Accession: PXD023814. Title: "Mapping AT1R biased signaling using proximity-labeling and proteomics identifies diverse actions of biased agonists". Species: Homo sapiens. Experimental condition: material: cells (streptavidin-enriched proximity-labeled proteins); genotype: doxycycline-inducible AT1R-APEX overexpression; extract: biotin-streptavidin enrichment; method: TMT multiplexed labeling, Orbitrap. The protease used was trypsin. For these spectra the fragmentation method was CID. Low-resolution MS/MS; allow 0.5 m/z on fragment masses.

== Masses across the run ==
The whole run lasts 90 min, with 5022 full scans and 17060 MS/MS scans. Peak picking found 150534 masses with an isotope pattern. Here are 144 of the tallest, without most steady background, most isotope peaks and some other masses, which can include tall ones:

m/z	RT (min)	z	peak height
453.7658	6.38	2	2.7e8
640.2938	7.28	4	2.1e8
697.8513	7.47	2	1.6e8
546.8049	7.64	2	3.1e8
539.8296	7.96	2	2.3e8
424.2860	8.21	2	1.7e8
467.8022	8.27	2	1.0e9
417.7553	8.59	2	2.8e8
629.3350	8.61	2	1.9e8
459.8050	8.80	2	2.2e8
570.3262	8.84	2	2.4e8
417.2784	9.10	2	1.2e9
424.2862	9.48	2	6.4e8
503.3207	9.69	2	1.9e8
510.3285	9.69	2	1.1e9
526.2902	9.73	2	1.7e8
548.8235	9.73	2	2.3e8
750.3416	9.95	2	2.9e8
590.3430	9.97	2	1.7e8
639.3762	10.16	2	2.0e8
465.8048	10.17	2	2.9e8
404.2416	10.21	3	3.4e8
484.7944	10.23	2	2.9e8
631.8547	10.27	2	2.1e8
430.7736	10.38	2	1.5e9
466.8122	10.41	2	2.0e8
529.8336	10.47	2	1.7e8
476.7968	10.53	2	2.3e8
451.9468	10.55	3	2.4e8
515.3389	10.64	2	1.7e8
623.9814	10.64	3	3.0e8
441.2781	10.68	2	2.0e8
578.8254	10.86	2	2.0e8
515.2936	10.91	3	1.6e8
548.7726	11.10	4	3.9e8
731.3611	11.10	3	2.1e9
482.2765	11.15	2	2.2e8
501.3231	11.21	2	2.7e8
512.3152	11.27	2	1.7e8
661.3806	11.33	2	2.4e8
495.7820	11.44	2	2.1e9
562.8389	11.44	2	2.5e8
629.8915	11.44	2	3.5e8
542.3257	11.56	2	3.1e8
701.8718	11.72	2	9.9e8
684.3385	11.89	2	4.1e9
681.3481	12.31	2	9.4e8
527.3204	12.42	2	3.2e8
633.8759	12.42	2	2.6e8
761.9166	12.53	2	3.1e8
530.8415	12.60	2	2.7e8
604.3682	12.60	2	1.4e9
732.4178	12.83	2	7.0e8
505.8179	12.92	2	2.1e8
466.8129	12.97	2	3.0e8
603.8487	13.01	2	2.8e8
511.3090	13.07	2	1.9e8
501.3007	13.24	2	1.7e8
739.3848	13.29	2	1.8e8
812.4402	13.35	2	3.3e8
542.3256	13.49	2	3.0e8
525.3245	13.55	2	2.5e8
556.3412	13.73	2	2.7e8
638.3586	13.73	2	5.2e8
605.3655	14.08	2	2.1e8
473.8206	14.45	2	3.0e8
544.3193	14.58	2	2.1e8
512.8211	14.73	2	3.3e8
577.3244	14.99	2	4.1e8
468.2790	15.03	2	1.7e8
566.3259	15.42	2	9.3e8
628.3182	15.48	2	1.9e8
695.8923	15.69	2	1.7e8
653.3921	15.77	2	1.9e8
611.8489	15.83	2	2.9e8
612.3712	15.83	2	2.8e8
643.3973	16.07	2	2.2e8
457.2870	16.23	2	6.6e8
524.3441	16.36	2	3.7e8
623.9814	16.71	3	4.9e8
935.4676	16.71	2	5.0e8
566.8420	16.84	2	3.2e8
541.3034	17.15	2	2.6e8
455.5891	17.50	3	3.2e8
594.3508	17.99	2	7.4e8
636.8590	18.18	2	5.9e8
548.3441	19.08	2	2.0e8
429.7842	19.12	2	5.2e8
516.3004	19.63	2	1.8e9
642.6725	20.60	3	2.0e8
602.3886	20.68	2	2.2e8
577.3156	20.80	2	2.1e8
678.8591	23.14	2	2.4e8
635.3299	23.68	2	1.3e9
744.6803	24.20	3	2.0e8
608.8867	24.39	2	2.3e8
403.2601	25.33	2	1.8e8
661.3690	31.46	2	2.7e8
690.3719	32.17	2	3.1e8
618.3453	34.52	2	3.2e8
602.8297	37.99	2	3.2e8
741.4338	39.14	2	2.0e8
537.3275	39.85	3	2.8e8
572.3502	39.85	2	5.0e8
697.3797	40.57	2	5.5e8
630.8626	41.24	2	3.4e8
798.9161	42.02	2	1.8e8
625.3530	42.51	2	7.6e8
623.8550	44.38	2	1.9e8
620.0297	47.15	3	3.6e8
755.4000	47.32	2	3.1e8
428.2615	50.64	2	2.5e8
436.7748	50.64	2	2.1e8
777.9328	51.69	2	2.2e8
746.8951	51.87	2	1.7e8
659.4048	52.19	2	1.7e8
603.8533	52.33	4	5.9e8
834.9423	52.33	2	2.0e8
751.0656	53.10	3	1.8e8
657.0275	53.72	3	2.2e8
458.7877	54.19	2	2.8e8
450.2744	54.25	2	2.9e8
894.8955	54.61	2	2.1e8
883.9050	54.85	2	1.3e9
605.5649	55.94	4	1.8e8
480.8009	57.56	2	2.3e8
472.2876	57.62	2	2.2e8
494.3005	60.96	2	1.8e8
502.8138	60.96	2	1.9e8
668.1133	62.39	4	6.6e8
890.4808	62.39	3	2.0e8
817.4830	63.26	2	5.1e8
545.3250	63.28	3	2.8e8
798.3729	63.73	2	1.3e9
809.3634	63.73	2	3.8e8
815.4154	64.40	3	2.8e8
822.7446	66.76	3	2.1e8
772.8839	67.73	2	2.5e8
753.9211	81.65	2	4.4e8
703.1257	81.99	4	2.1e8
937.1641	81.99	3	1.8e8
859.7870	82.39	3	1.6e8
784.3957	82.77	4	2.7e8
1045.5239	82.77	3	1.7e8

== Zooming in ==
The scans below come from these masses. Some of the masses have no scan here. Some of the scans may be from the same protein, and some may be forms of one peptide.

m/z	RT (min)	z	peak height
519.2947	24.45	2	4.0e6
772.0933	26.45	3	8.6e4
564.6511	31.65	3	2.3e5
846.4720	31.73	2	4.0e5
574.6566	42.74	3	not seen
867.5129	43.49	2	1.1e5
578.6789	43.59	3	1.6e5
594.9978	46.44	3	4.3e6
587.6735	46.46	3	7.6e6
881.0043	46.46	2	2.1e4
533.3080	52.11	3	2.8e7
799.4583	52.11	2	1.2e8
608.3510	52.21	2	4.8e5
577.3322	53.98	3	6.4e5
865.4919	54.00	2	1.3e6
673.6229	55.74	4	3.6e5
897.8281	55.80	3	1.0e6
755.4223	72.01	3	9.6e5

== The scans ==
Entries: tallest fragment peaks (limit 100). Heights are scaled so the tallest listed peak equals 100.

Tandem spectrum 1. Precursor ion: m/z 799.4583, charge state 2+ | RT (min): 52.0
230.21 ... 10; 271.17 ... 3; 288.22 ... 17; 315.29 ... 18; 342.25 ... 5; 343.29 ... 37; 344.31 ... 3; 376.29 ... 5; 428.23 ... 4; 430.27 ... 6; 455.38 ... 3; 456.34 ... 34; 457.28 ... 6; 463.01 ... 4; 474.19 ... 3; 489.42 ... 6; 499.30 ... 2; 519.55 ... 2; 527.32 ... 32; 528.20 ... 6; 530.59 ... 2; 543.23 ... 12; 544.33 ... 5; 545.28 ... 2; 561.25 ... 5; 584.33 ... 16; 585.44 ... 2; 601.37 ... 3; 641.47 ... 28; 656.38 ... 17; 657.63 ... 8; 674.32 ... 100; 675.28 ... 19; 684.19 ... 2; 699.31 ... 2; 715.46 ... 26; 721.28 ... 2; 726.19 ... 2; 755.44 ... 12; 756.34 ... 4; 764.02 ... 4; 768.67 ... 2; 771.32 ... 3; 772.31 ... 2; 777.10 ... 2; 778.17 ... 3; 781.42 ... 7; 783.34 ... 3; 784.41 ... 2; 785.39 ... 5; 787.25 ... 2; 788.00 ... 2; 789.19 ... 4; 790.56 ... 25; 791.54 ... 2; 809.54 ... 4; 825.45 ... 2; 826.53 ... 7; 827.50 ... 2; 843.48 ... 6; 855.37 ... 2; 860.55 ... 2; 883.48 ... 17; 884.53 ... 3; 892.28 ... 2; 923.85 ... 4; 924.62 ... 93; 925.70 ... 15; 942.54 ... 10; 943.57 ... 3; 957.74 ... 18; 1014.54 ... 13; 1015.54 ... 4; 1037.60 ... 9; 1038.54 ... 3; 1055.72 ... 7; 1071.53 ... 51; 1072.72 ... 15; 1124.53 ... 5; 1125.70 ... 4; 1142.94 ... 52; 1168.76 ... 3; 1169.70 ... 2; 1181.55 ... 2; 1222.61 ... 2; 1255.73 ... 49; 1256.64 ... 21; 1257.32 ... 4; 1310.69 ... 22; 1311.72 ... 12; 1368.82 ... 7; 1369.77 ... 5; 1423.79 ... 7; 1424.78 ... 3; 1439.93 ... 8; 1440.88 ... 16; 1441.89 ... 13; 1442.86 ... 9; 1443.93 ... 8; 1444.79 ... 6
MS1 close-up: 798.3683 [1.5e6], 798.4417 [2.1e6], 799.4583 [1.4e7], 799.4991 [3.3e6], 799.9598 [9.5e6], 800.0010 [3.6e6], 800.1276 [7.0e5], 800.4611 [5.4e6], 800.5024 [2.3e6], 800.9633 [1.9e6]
Proposed sequence: [TMT6plex]-ILAGGPADLSGELR
Confidence: high, 99%
Other candidates: none in contention
From: Disks large homolog 1 (DLG1, Q12959) (or a close relative)
Explained peaks: 674.32 (y6), 924.62 (b8), 1071.53 (y11), 1255.73 (y13), 343.29 (b1), 456.34 (b2), 527.32 (b3), 641.47 (b5), 790.56 (prec-18^2+), 1310.69 (b12), 1256.64 (y13 iso1), 675.28 (y6 iso1), 315.29 (a1), 288.22 (y2), 656.38 (y6-18), 584.33 (b4), 1072.72 (y11 iso1), 925.70 (b8 iso1), 1014.54 (y10), 543.23 (y5-18), 1311.72 (b12 iso1), 1037.60 (b9), 1423.79 (b13), 528.20 (b3 iso1), 843.48 (y8-17), 561.25 (y5), 809.54 (b7), 1015.54 (y10 iso1), 1038.54 (b9 iso1), 474.19 (y4), 271.17 (y2-17), 771.32 (y7-18), 1424.78 (b13 iso1), 585.44 (b4 iso1)

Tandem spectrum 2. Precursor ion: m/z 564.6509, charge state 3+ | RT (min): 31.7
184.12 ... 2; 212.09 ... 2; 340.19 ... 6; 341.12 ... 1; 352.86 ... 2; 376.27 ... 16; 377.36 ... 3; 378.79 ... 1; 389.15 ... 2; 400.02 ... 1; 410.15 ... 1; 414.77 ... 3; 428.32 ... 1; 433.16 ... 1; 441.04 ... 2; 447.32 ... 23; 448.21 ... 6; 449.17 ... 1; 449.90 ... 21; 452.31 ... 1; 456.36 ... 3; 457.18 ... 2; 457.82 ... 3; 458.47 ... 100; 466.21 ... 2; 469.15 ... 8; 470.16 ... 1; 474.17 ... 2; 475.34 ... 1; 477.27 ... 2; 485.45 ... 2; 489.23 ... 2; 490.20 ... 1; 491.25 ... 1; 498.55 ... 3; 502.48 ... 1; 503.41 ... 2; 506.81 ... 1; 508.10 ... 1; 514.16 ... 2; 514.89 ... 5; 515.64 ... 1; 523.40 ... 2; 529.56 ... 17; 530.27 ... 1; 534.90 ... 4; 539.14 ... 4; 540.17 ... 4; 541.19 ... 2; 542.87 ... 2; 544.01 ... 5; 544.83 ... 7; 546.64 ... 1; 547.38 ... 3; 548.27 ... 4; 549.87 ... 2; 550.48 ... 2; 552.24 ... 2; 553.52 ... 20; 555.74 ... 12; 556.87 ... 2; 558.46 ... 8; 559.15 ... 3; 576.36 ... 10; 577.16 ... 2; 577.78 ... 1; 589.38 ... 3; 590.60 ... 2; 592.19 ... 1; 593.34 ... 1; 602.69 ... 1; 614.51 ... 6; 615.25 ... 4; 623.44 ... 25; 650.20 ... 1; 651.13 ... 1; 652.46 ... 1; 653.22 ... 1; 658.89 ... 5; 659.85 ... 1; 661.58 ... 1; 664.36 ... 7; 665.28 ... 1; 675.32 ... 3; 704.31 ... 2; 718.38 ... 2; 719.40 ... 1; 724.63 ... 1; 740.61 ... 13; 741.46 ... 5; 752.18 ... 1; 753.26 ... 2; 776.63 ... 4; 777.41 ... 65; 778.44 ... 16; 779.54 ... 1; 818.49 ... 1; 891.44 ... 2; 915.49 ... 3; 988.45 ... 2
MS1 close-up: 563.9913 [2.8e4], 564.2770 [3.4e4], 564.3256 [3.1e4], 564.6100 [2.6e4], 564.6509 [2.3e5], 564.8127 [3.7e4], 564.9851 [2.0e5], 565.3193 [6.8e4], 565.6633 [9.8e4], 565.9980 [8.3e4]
Proposed sequence: [TMT6plex]-TDFALPNQEAK[TMT6plex]
Confidence: high, 99%
Other candidates: none in contention
From: Volume-regulated anion channel subunit LRRC8D (LRRC8D, Q7L1W4)
Explained peaks: 458.47 (y6^2+), 777.41 (b5), 623.44 (b9^2+), 447.32 (y2), 778.44 (b5 iso1), 376.27 (y1), 576.36 (y3), 664.36 (b4), 448.21 (y2 iso1), 658.89 (b10^2+), 514.89 (y7^2+), 915.49 (y6), 377.36 (y1 iso1), 577.16 (y3 iso1), 665.28 (b4 iso1)

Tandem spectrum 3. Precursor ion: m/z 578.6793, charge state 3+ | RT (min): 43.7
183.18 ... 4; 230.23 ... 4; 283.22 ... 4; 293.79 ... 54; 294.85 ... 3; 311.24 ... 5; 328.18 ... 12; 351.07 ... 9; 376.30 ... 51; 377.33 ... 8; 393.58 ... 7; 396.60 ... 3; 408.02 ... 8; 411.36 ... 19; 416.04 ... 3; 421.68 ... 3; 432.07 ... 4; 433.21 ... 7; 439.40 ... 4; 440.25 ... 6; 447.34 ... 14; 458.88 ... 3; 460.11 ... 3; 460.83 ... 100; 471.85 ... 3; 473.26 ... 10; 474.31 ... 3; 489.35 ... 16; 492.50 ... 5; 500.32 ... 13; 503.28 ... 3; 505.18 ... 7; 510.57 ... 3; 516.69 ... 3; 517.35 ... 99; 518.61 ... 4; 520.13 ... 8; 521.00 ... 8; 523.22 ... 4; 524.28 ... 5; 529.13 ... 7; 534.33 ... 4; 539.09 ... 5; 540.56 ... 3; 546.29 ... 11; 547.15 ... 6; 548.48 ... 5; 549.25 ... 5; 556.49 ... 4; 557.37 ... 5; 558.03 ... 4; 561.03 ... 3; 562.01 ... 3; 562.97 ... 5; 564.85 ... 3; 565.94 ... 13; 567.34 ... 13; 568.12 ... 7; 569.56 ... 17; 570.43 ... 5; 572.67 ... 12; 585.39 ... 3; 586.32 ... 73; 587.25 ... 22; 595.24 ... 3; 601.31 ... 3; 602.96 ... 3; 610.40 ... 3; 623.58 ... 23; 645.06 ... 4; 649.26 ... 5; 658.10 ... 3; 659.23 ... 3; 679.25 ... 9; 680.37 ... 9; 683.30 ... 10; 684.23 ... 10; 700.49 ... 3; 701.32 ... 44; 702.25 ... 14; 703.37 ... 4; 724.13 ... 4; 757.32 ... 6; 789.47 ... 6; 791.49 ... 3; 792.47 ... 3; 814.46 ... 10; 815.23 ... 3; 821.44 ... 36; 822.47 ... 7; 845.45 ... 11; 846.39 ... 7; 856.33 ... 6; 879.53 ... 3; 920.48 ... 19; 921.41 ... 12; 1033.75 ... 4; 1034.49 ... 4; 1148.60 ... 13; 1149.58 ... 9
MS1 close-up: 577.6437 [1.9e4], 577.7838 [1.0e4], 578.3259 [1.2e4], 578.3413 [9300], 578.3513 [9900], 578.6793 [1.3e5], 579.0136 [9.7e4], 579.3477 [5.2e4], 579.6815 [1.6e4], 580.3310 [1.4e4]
Proposed sequence: [TMT6plex]-QAATGYVIDPIK[TMT6plex]
Confidence: high, 99%
Other candidates: none in contention
From: Plectin (PLEC, Q15149)
Explained peaks: 460.83 (b7^2+), 517.35 (b8^2+), 586.32 (y3), 293.79 (y3^2+), 376.30 (y1), 701.32 (y4), 821.44 (b6), 623.58 (b10^2+), 587.25 (y3 iso1), 920.48 (b7), 411.36 (b6^2+), 489.35 (y2), 702.25 (y4 iso1), 565.94 (b9-18^2+), 500.32 (b3), 567.34 (y8^2+), 1148.60 (b9), 921.41 (b7 iso1), 572.67 (prec-18^3+), 814.46 (y5), 1149.58 (b9 iso1), 408.02 (y5^2+), 377.33 (y1 iso1), 822.47 (b6 iso1), 601.31 (b4)

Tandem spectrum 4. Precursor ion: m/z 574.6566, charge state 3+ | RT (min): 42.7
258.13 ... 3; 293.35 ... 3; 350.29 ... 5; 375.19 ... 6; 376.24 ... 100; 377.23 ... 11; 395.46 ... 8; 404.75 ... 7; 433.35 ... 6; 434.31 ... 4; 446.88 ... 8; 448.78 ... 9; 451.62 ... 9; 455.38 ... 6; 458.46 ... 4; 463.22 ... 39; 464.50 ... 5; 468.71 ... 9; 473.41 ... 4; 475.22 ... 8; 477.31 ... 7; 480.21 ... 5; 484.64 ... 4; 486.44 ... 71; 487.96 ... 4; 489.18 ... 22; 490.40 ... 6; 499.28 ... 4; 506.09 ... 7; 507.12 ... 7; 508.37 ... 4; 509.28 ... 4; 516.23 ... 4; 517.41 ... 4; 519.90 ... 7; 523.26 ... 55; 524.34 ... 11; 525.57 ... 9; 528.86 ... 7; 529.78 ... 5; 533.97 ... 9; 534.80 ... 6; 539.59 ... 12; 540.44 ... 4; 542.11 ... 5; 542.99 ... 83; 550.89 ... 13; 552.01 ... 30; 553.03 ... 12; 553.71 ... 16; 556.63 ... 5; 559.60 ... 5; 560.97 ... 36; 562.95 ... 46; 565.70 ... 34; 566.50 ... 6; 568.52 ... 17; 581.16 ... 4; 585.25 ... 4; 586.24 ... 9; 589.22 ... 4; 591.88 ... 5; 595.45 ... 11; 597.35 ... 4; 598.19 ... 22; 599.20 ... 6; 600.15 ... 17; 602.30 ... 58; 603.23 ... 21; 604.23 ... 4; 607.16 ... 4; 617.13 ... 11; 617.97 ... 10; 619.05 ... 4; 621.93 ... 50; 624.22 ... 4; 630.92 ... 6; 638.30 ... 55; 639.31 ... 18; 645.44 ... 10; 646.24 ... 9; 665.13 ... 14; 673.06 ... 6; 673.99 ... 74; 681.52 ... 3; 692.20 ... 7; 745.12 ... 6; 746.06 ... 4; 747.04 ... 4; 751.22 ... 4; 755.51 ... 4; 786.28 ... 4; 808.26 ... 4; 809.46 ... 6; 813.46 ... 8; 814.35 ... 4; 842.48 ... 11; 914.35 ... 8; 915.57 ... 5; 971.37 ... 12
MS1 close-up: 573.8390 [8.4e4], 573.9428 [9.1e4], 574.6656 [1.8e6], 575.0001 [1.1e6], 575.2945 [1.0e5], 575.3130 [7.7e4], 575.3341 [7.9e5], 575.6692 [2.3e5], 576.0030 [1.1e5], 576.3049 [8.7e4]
Proposed sequence: [TMT6plex]-DSGLPSQGLN[Deamidated]FK[TMT6plex]
Confidence: high, 99%
Other candidates: none in contention
From: Disks large homolog 1 (DLG1, Q12959)
Explained peaks: 376.24 (y1), 542.99 (b9^2+), 673.99 (b11^2+), 486.44 (b8^2+), 602.30 (b4), 523.26 (y2), 638.30 (y3), 560.97 (y8^2+), 489.18 (b3), 603.23 (b4 iso1), 639.31 (y3 iso1), 600.15 (b10^2+), 971.37 (b8), 377.23 (y1 iso1), 524.34 (y2 iso1), 448.78 (b7-18^2+), 468.71 (y6^2+), 533.97 (b9-18^2+), 914.35 (b7), 786.28 (b6)

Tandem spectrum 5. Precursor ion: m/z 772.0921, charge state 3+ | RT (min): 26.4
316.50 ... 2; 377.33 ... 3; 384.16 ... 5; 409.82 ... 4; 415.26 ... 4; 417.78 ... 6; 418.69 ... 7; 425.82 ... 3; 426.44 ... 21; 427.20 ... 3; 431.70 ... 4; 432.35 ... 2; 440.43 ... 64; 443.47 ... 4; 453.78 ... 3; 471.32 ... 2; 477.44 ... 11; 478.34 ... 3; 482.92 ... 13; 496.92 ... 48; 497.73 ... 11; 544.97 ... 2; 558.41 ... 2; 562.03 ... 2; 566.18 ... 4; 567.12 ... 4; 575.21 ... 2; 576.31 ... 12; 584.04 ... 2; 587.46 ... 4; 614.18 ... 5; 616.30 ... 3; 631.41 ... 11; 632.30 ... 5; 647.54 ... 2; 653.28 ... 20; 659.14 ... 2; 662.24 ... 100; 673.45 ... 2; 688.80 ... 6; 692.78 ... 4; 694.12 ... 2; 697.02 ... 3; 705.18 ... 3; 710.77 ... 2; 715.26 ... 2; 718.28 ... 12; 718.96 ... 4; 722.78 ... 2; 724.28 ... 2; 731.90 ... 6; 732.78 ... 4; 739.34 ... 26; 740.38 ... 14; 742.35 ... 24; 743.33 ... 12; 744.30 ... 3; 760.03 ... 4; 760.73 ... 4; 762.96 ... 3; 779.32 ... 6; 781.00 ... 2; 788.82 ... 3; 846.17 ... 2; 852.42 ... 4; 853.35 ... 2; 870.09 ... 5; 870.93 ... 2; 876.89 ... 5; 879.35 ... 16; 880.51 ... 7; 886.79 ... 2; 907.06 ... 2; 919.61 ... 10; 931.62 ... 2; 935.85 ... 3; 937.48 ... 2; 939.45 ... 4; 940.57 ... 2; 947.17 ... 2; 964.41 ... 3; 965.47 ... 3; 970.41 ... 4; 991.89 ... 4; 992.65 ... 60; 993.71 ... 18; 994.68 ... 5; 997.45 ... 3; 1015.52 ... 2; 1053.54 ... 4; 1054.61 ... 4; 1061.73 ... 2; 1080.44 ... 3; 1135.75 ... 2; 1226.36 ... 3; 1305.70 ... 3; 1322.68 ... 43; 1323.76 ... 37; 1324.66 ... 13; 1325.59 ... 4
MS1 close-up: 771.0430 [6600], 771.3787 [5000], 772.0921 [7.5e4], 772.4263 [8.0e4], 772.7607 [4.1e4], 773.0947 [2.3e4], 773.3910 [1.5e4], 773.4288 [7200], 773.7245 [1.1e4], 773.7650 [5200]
Proposed sequence: [TMT6plex]-GGVGNQHIPGDNSIYVTK[TMT6plex]
Confidence: high, 99%
Other candidates: none in contention
From: Disks large homolog 1 (DLG1, Q12959) (or a close relative)
Explained peaks: 662.24 (y10^2+), 440.43 (b7^2+), 992.65 (b8), 496.92 (b8^2+), 1322.68 (y10), 1323.76 (y10 iso1), 739.34 (y4), 742.35 (b6), 653.28 (y10-17^2+ or y10-18^2+), 993.71 (b8 iso1), 879.35 (b7), 740.38 (y4 iso1), 576.31 (y3), 743.33 (b6 iso1), 718.28 (y11^2+), 631.41 (b11^2+), 477.44 (y2), 919.61 (b16^2+), 880.51 (b7 iso1), 614.18 (b5), 852.42 (y5), 415.26 (a3), 1053.54 (y7), 939.45 (y6), 478.34 (y2 iso1), 853.35 (y5 iso1), 940.57 (y6 iso1)

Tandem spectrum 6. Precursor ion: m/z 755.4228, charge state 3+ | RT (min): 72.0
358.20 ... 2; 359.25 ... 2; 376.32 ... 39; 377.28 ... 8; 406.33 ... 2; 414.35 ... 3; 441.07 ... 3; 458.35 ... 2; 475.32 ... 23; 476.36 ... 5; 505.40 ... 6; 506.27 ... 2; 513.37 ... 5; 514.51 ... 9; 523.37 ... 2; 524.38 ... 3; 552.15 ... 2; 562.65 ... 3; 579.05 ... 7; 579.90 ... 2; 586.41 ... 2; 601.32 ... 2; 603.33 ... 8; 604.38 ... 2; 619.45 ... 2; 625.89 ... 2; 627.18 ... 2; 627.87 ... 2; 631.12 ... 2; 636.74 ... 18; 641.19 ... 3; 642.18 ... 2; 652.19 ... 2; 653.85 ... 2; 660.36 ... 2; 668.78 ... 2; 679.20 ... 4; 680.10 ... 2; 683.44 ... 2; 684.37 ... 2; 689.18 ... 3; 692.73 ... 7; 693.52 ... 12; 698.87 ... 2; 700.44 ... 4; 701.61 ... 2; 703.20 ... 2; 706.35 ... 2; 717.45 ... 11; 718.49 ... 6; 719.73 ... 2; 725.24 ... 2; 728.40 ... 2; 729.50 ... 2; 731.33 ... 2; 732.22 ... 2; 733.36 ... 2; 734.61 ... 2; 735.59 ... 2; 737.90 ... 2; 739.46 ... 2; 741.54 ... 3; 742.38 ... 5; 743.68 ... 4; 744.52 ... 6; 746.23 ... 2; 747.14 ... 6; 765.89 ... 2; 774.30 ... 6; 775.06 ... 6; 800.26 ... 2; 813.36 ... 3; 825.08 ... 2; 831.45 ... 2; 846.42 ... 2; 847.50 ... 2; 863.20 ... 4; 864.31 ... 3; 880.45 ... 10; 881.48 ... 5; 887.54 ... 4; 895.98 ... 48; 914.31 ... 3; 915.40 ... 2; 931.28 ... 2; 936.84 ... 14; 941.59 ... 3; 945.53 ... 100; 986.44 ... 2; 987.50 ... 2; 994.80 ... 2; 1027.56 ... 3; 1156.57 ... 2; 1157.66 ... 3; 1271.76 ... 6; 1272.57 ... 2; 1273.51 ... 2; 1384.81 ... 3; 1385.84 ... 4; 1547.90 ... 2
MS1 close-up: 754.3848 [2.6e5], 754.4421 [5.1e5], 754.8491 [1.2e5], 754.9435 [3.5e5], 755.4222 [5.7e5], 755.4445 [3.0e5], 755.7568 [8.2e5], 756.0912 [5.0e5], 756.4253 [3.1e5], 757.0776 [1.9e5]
Proposed sequence: [TMT6plex]-AIVQGDTLEDIYNQVK[TMT6plex]
Confidence: high, 99%
Other candidates: none in contention
From: Disks large homolog 1 (DLG1, Q12959)
Explained peaks: 376.32 (y1), 475.32 (y2), 636.74 (b10^2+), 717.45 (y4), 880.45 (y5), 514.51 (b8^2+), 377.28 (y1 iso1), 603.33 (y3), 1271.76 (b10), 718.49 (y4 iso1), 881.48 (y5 iso1), 476.36 (y2 iso1), 513.37 (b3), 700.44 (y4-17), 1384.81 (b11), 414.35 (b2), 1027.56 (b8), 604.38 (y3 iso1), 1272.57 (b10 iso1), 831.45 (b13^2+), 701.61 (y4-17 iso1)

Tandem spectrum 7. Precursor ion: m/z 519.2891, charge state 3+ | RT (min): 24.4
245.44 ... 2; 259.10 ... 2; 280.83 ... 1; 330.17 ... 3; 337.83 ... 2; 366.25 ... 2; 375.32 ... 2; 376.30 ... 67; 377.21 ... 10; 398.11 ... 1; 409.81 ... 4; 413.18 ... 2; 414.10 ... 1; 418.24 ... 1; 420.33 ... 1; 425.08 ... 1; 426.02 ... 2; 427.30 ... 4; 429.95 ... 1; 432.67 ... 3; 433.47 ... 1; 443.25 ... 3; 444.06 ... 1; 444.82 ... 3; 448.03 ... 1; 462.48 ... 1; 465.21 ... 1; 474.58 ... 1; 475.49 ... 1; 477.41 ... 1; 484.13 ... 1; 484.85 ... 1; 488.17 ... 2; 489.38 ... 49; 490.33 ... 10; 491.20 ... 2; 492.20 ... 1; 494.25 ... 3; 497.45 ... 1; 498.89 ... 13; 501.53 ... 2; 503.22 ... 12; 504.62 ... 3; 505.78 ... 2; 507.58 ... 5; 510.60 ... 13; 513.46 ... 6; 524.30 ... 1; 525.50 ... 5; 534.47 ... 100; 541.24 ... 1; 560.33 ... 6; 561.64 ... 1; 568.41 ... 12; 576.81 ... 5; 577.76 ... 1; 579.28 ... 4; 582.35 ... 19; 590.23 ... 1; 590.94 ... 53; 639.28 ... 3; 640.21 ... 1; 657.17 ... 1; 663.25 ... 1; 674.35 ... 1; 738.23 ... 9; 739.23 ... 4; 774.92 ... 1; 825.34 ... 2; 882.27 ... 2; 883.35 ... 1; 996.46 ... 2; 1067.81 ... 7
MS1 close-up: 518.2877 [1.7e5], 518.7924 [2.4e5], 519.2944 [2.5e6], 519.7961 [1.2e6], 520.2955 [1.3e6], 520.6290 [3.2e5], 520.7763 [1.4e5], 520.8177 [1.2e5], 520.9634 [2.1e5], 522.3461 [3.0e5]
Proposed sequence: HC[Carbamidomethyl]ILDVSGNAIK[TMT6plex]
Confidence: high, 98%
Other candidates: none in contention
From: Disks large homolog 1 (DLG1, Q12959) (or a close relative)
Explained peaks: 534.47 (b10^2+), 376.30 (y1), 590.94 (b11^2+), 489.38 (y2), 498.89 (b9^2+), 377.21 (y1 iso1), 490.33 (y2 iso1), 738.23 (b6), 513.46 (prec-18^3+), 560.33 (y3), 409.81 (y6^2+), 739.23 (b6 iso1), 639.28 (b5), 432.67 (b8-18^2+), 825.34 (b7), 413.18 (b7^2+), 882.27 (b8), 883.35 (b8 iso1), 640.21 (b5 iso1)

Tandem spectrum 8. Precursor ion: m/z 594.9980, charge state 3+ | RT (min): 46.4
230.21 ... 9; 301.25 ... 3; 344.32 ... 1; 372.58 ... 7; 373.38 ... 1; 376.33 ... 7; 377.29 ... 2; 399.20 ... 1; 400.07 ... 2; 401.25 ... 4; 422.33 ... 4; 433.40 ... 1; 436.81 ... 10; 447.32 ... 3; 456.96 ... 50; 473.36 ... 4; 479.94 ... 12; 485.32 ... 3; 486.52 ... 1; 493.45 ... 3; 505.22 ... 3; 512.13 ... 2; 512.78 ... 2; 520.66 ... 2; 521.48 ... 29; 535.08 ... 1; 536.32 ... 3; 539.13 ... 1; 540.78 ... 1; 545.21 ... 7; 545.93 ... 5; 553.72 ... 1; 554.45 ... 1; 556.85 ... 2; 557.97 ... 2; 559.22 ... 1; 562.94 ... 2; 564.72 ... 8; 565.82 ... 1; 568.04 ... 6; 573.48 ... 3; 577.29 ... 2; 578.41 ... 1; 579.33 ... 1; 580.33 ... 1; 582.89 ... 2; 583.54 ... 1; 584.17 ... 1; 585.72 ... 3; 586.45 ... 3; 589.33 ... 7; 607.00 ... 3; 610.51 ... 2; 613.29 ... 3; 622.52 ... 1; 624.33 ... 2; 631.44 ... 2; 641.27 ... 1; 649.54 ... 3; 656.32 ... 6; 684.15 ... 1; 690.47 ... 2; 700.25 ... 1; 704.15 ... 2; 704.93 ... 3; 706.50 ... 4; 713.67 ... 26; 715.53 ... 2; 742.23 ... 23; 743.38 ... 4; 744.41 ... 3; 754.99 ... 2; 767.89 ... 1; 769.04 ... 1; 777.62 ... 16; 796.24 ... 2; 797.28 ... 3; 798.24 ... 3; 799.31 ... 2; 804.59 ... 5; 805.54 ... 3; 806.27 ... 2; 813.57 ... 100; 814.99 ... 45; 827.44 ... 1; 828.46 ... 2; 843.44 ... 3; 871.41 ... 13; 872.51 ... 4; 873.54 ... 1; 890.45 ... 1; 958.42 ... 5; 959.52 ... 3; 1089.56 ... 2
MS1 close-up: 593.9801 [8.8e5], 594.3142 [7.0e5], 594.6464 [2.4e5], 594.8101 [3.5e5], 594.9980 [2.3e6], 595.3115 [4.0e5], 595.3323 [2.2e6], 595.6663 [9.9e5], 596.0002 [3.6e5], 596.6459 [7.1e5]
Proposed sequence: [TMT6plex]-AALQEELQLC[Carbamidomethyl]K[TMT6plex] with a sodium ion in place of a proton (+21.982 Da) (unlocalised)
Confidence: fairly high, 90%
Other candidates: none in contention
From: Fatty acid synthase (FASN, P49327)
Explained peaks: 521.48 (y6^2+), 742.23 (y10^2+), 777.62 (y4), 436.81 (y5-18^2+), 376.33 (y1), 568.04 (b8^2+), 706.50 (y9^2+), 649.54 (y3), 536.32 (y2), 301.25 (b1), 485.32 (b3), 447.32 (b6^2+), 377.29 (y1 iso1)

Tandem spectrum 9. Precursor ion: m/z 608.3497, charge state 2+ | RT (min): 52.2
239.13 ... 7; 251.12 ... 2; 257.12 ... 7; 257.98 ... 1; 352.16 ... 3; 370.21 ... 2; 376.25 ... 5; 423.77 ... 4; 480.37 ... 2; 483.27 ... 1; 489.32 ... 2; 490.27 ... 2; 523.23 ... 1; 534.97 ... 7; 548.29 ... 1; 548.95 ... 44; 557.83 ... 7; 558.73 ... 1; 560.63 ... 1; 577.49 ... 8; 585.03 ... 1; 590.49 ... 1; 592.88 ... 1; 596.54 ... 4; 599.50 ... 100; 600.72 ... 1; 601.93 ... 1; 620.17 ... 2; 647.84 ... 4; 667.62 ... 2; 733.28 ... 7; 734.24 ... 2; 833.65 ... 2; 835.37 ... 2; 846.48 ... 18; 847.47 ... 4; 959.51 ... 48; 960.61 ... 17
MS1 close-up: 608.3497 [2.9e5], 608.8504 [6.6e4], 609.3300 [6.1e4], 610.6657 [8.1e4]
Proposed sequence: [TMT6plex]-EGGFLLLHT
Confidence: high, 99%
Other candidates: none in contention
From: Fatty acid synthase (FASN, P49327)
Explained peaks: 599.50 (prec-18^2+), 959.51 (b7), 548.95 (b8^2+), 846.48 (b6), 960.61 (b7 iso1), 257.12 (y2), 733.28 (b5), 239.13 (y2-18), 847.47 (b6 iso1), 352.16 (y3-18), 370.21 (y3), 734.24 (b5 iso1)

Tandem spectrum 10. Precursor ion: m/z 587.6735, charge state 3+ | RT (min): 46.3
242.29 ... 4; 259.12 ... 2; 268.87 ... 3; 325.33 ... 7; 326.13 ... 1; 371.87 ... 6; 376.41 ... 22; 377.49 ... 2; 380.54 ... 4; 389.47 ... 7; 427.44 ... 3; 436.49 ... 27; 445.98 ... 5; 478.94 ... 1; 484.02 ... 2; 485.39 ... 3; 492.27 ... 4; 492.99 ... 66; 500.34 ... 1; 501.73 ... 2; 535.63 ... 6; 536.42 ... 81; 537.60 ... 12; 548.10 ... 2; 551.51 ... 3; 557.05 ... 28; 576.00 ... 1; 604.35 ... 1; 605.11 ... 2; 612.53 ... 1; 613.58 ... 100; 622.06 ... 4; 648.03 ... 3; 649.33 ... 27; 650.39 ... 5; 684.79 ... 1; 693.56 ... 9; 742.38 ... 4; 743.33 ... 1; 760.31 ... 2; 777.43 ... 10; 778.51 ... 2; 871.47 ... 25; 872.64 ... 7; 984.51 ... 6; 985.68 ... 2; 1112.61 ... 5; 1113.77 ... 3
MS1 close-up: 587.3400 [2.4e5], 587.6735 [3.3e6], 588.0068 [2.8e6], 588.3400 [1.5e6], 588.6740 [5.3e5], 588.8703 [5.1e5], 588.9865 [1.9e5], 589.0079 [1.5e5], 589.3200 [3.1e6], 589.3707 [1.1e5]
Against scan 8, the neutral mass is about 21.97 Da lighter. The peaks in common include that scan's b3, y1, y2, y3 and y4. Shifted by that mass, divided by the ion's charge: that scan's b6^2+ to 436.49, b8^2+ to 557.05.
Proposed sequence: [TMT6plex]-AALQEELQLC[Carbamidomethyl]K[TMT6plex]
Confidence: high, 99%
Other candidates: none in contention
From: Fatty acid synthase (FASN, P49327)
Explained peaks: 613.58 (b9^2+), 536.42 (y2), 492.99 (b7^2+), 557.05 (b8^2+), 436.49 (b6^2+), 649.33 (y3), 871.47 (b6), 376.41 (y1), 537.60 (y2 iso1), 777.43 (y4), 693.56 (b10^2+), 325.33 (y3^2+), 389.47 (y4^2+), 872.64 (b6 iso1), 984.51 (b7), 371.87 (b5^2+), 650.39 (y3 iso1), 1112.61 (b8), 445.98 (y5^2+), 742.38 (b5), 1113.77 (b8 iso1), 268.87 (y2^2+), 485.39 (b3), 377.49 (y1 iso1), 985.68 (b7 iso1), 778.51 (y4 iso1), 743.33 (b5 iso1)

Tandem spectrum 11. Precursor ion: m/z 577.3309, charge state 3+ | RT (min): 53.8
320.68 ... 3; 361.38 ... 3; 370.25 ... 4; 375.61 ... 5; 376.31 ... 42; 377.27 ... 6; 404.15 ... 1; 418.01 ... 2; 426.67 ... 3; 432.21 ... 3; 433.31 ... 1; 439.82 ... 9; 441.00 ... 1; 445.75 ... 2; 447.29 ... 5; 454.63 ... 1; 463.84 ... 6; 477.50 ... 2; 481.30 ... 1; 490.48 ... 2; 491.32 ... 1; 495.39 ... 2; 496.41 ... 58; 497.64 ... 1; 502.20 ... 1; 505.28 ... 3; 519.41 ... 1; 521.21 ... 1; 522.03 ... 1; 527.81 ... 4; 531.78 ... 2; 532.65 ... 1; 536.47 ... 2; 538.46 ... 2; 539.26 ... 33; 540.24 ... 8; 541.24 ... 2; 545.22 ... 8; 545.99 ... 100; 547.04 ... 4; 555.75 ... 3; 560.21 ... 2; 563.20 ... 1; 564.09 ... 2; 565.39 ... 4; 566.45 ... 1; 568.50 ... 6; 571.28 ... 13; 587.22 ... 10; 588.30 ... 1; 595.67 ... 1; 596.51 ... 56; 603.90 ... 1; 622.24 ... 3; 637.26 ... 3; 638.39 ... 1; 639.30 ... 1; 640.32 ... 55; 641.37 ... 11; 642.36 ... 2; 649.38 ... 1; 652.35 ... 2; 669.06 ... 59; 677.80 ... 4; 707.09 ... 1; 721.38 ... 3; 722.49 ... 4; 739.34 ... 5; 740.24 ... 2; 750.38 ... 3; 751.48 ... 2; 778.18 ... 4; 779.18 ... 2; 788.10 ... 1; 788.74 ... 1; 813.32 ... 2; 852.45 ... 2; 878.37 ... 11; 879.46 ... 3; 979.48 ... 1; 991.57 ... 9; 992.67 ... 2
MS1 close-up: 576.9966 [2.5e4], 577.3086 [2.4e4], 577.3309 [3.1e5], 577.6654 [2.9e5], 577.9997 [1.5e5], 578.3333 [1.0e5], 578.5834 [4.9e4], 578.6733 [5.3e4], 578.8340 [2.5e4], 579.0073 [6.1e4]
Proposed sequence: [TMT6plex]-DYELQLVTYK[TMT6plex]
Confidence: high, 99%
Other candidates: none in contention
From: Plectin (PLEC, Q15149)
Explained peaks: 545.99 (b7^2+), 669.06 (b9-18^2+), 496.41 (b6^2+), 596.51 (b8^2+), 640.32 (y3), 376.31 (y1), 539.26 (y2), 571.28 (prec-18^3+), 641.37 (y3 iso1), 878.37 (b5), 587.22 (b8-18^2+), 439.82 (b5^2+), 991.57 (b6), 540.24 (y2 iso1), 377.27 (y1 iso1), 739.34 (y4), 677.80 (b9^2+), 879.46 (b5 iso1), 320.68 (y3^2+), 426.67 (y5^2+), 721.38 (y4-18), 637.26 (b3), 750.38 (b4), 992.67 (b6 iso1), 852.45 (y5), 740.24 (y4 iso1), 638.39 (b3 iso1)

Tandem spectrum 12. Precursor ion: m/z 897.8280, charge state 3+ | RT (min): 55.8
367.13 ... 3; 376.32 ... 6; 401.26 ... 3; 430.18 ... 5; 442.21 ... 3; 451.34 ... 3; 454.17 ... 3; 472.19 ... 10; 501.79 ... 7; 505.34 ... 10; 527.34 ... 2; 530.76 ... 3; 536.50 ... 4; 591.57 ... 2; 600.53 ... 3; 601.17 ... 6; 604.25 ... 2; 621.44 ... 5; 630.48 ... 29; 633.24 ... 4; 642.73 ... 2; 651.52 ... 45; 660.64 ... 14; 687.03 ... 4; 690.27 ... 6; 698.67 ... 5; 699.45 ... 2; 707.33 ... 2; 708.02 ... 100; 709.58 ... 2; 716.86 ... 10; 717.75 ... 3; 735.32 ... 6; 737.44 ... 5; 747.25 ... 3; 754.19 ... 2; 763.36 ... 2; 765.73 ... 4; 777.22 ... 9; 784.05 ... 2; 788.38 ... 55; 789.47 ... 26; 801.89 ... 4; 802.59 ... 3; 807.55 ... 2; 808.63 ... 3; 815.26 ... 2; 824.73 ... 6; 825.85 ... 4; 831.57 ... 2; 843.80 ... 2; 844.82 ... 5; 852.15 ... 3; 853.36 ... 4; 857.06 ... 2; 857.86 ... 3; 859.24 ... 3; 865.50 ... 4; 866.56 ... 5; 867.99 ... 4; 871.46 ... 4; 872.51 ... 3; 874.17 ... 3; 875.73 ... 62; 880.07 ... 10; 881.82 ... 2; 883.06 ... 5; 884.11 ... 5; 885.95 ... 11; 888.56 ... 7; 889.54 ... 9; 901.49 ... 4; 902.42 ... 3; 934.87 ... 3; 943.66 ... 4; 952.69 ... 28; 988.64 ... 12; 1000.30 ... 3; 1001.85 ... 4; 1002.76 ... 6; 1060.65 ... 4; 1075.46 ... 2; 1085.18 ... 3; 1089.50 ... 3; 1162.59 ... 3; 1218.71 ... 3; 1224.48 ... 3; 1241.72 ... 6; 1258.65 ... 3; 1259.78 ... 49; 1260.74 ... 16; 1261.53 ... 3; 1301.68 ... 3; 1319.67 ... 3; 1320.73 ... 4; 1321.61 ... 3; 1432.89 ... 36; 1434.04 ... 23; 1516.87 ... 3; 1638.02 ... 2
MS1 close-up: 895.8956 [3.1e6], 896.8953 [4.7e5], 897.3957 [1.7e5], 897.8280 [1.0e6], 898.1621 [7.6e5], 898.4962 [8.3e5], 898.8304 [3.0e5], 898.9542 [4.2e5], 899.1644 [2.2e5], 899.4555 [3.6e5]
Proposed sequence: [TMT6plex]-SLPSSTVTSETLPSSLSPSVEK[TMT6plex]
Confidence: high, 99%
Other candidates: none in contention
From: Disks large homolog 1 (DLG1, Q12959)
Explained peaks: 708.02 (b12-18^2+), 875.73 (y6), 788.38 (y5), 1259.78 (y10), 651.52 (b11-18^2+), 1432.89 (b12), 630.48 (y10^2+), 952.69 (b17^2+), 789.47 (y5 iso1), 1434.04 (b12 iso1), 1260.74 (y10 iso1), 660.64 (b11^2+), 988.64 (y7), 716.86 (b12^2+), 505.34 (y2), 1241.72 (y10-18), 1002.76 (b8), 376.32 (y1), 737.44 (y12^2+), 687.03 (y11^2+), 901.49 (b7), 802.59 (b6), 1319.67 (b11), 902.42 (b7 iso1), 1218.71 (b10), 527.34 (b3)

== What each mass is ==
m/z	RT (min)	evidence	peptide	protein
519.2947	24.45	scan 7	HC[Carbamidomethyl]ILDVSGNAIK[TMT6plex]	DLG1 (or a close relative)
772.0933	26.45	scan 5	[TMT6plex]-GGVGNQHIPGDNSIYVTK[TMT6plex]	DLG1 (or a close relative)
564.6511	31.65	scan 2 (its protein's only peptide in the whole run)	[TMT6plex]-TDFALPNQEAK[TMT6plex]	LRRC8D (rests on one peptide)
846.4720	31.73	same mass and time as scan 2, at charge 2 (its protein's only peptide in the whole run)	[TMT6plex]-TDFALPNQEAK[TMT6plex]	LRRC8D (rests on one peptide)
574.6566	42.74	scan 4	[TMT6plex]-DSGLPSQGLN[Deamidated]FK[TMT6plex]	DLG1
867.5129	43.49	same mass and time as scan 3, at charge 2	[TMT6plex]-QAATGYVIDPIK[TMT6plex]	PLEC
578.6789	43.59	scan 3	[TMT6plex]-QAATGYVIDPIK[TMT6plex]	PLEC
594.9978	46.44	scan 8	[TMT6plex]-AALQEELQLC[Carbamidomethyl]K[TMT6plex] + a sodium ion in place of a proton (+21.982 Da) (site open)	FASN
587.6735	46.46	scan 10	[TMT6plex]-AALQEELQLC[Carbamidomethyl]K[TMT6plex]	FASN
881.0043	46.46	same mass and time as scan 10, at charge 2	[TMT6plex]-AALQEELQLC[Carbamidomethyl]K[TMT6plex]	FASN
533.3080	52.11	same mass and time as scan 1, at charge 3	[TMT6plex]-ILAGGPADLSGELR	DLG1 (or a close relative)
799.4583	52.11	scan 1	[TMT6plex]-ILAGGPADLSGELR	DLG1 (or a close relative)
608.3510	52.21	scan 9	[TMT6plex]-EGGFLLLHT	FASN
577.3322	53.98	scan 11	[TMT6plex]-DYELQLVTYK[TMT6plex]	PLEC
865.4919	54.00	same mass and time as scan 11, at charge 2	[TMT6plex]-DYELQLVTYK[TMT6plex]	PLEC
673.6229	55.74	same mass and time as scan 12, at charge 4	[TMT6plex]-SLPSSTVTSETLPSSLSPSVEK[TMT6plex]	DLG1
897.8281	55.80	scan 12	[TMT6plex]-SLPSSTVTSETLPSSLSPSVEK[TMT6plex]	DLG1
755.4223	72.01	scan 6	[TMT6plex]-AIVQGDTLEDIYNQVK[TMT6plex]	DLG1

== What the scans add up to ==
- Scans 1, 4, 5, 6, 7 and 12: 6 peptides of Disks large homolog 1 (DLG1, Q12959). These scans cover residues 86-107, 335-352, 494-507, 597-608, 805-816 and 870-885 of its 904 residues. 3 of the peptides could also come from a close relative.
- Scans 3 and 11: 2 peptides of Plectin (PLEC, Q15149). These scans cover residues 1418-1427 and 4107-4118 of its 4684 residues.
- Scans 8, 9 and 10: 2 peptides of Fatty acid synthase (FASN, P49327). These scans cover residues 1132-1142 and 1338-1346 of its 2511 residues.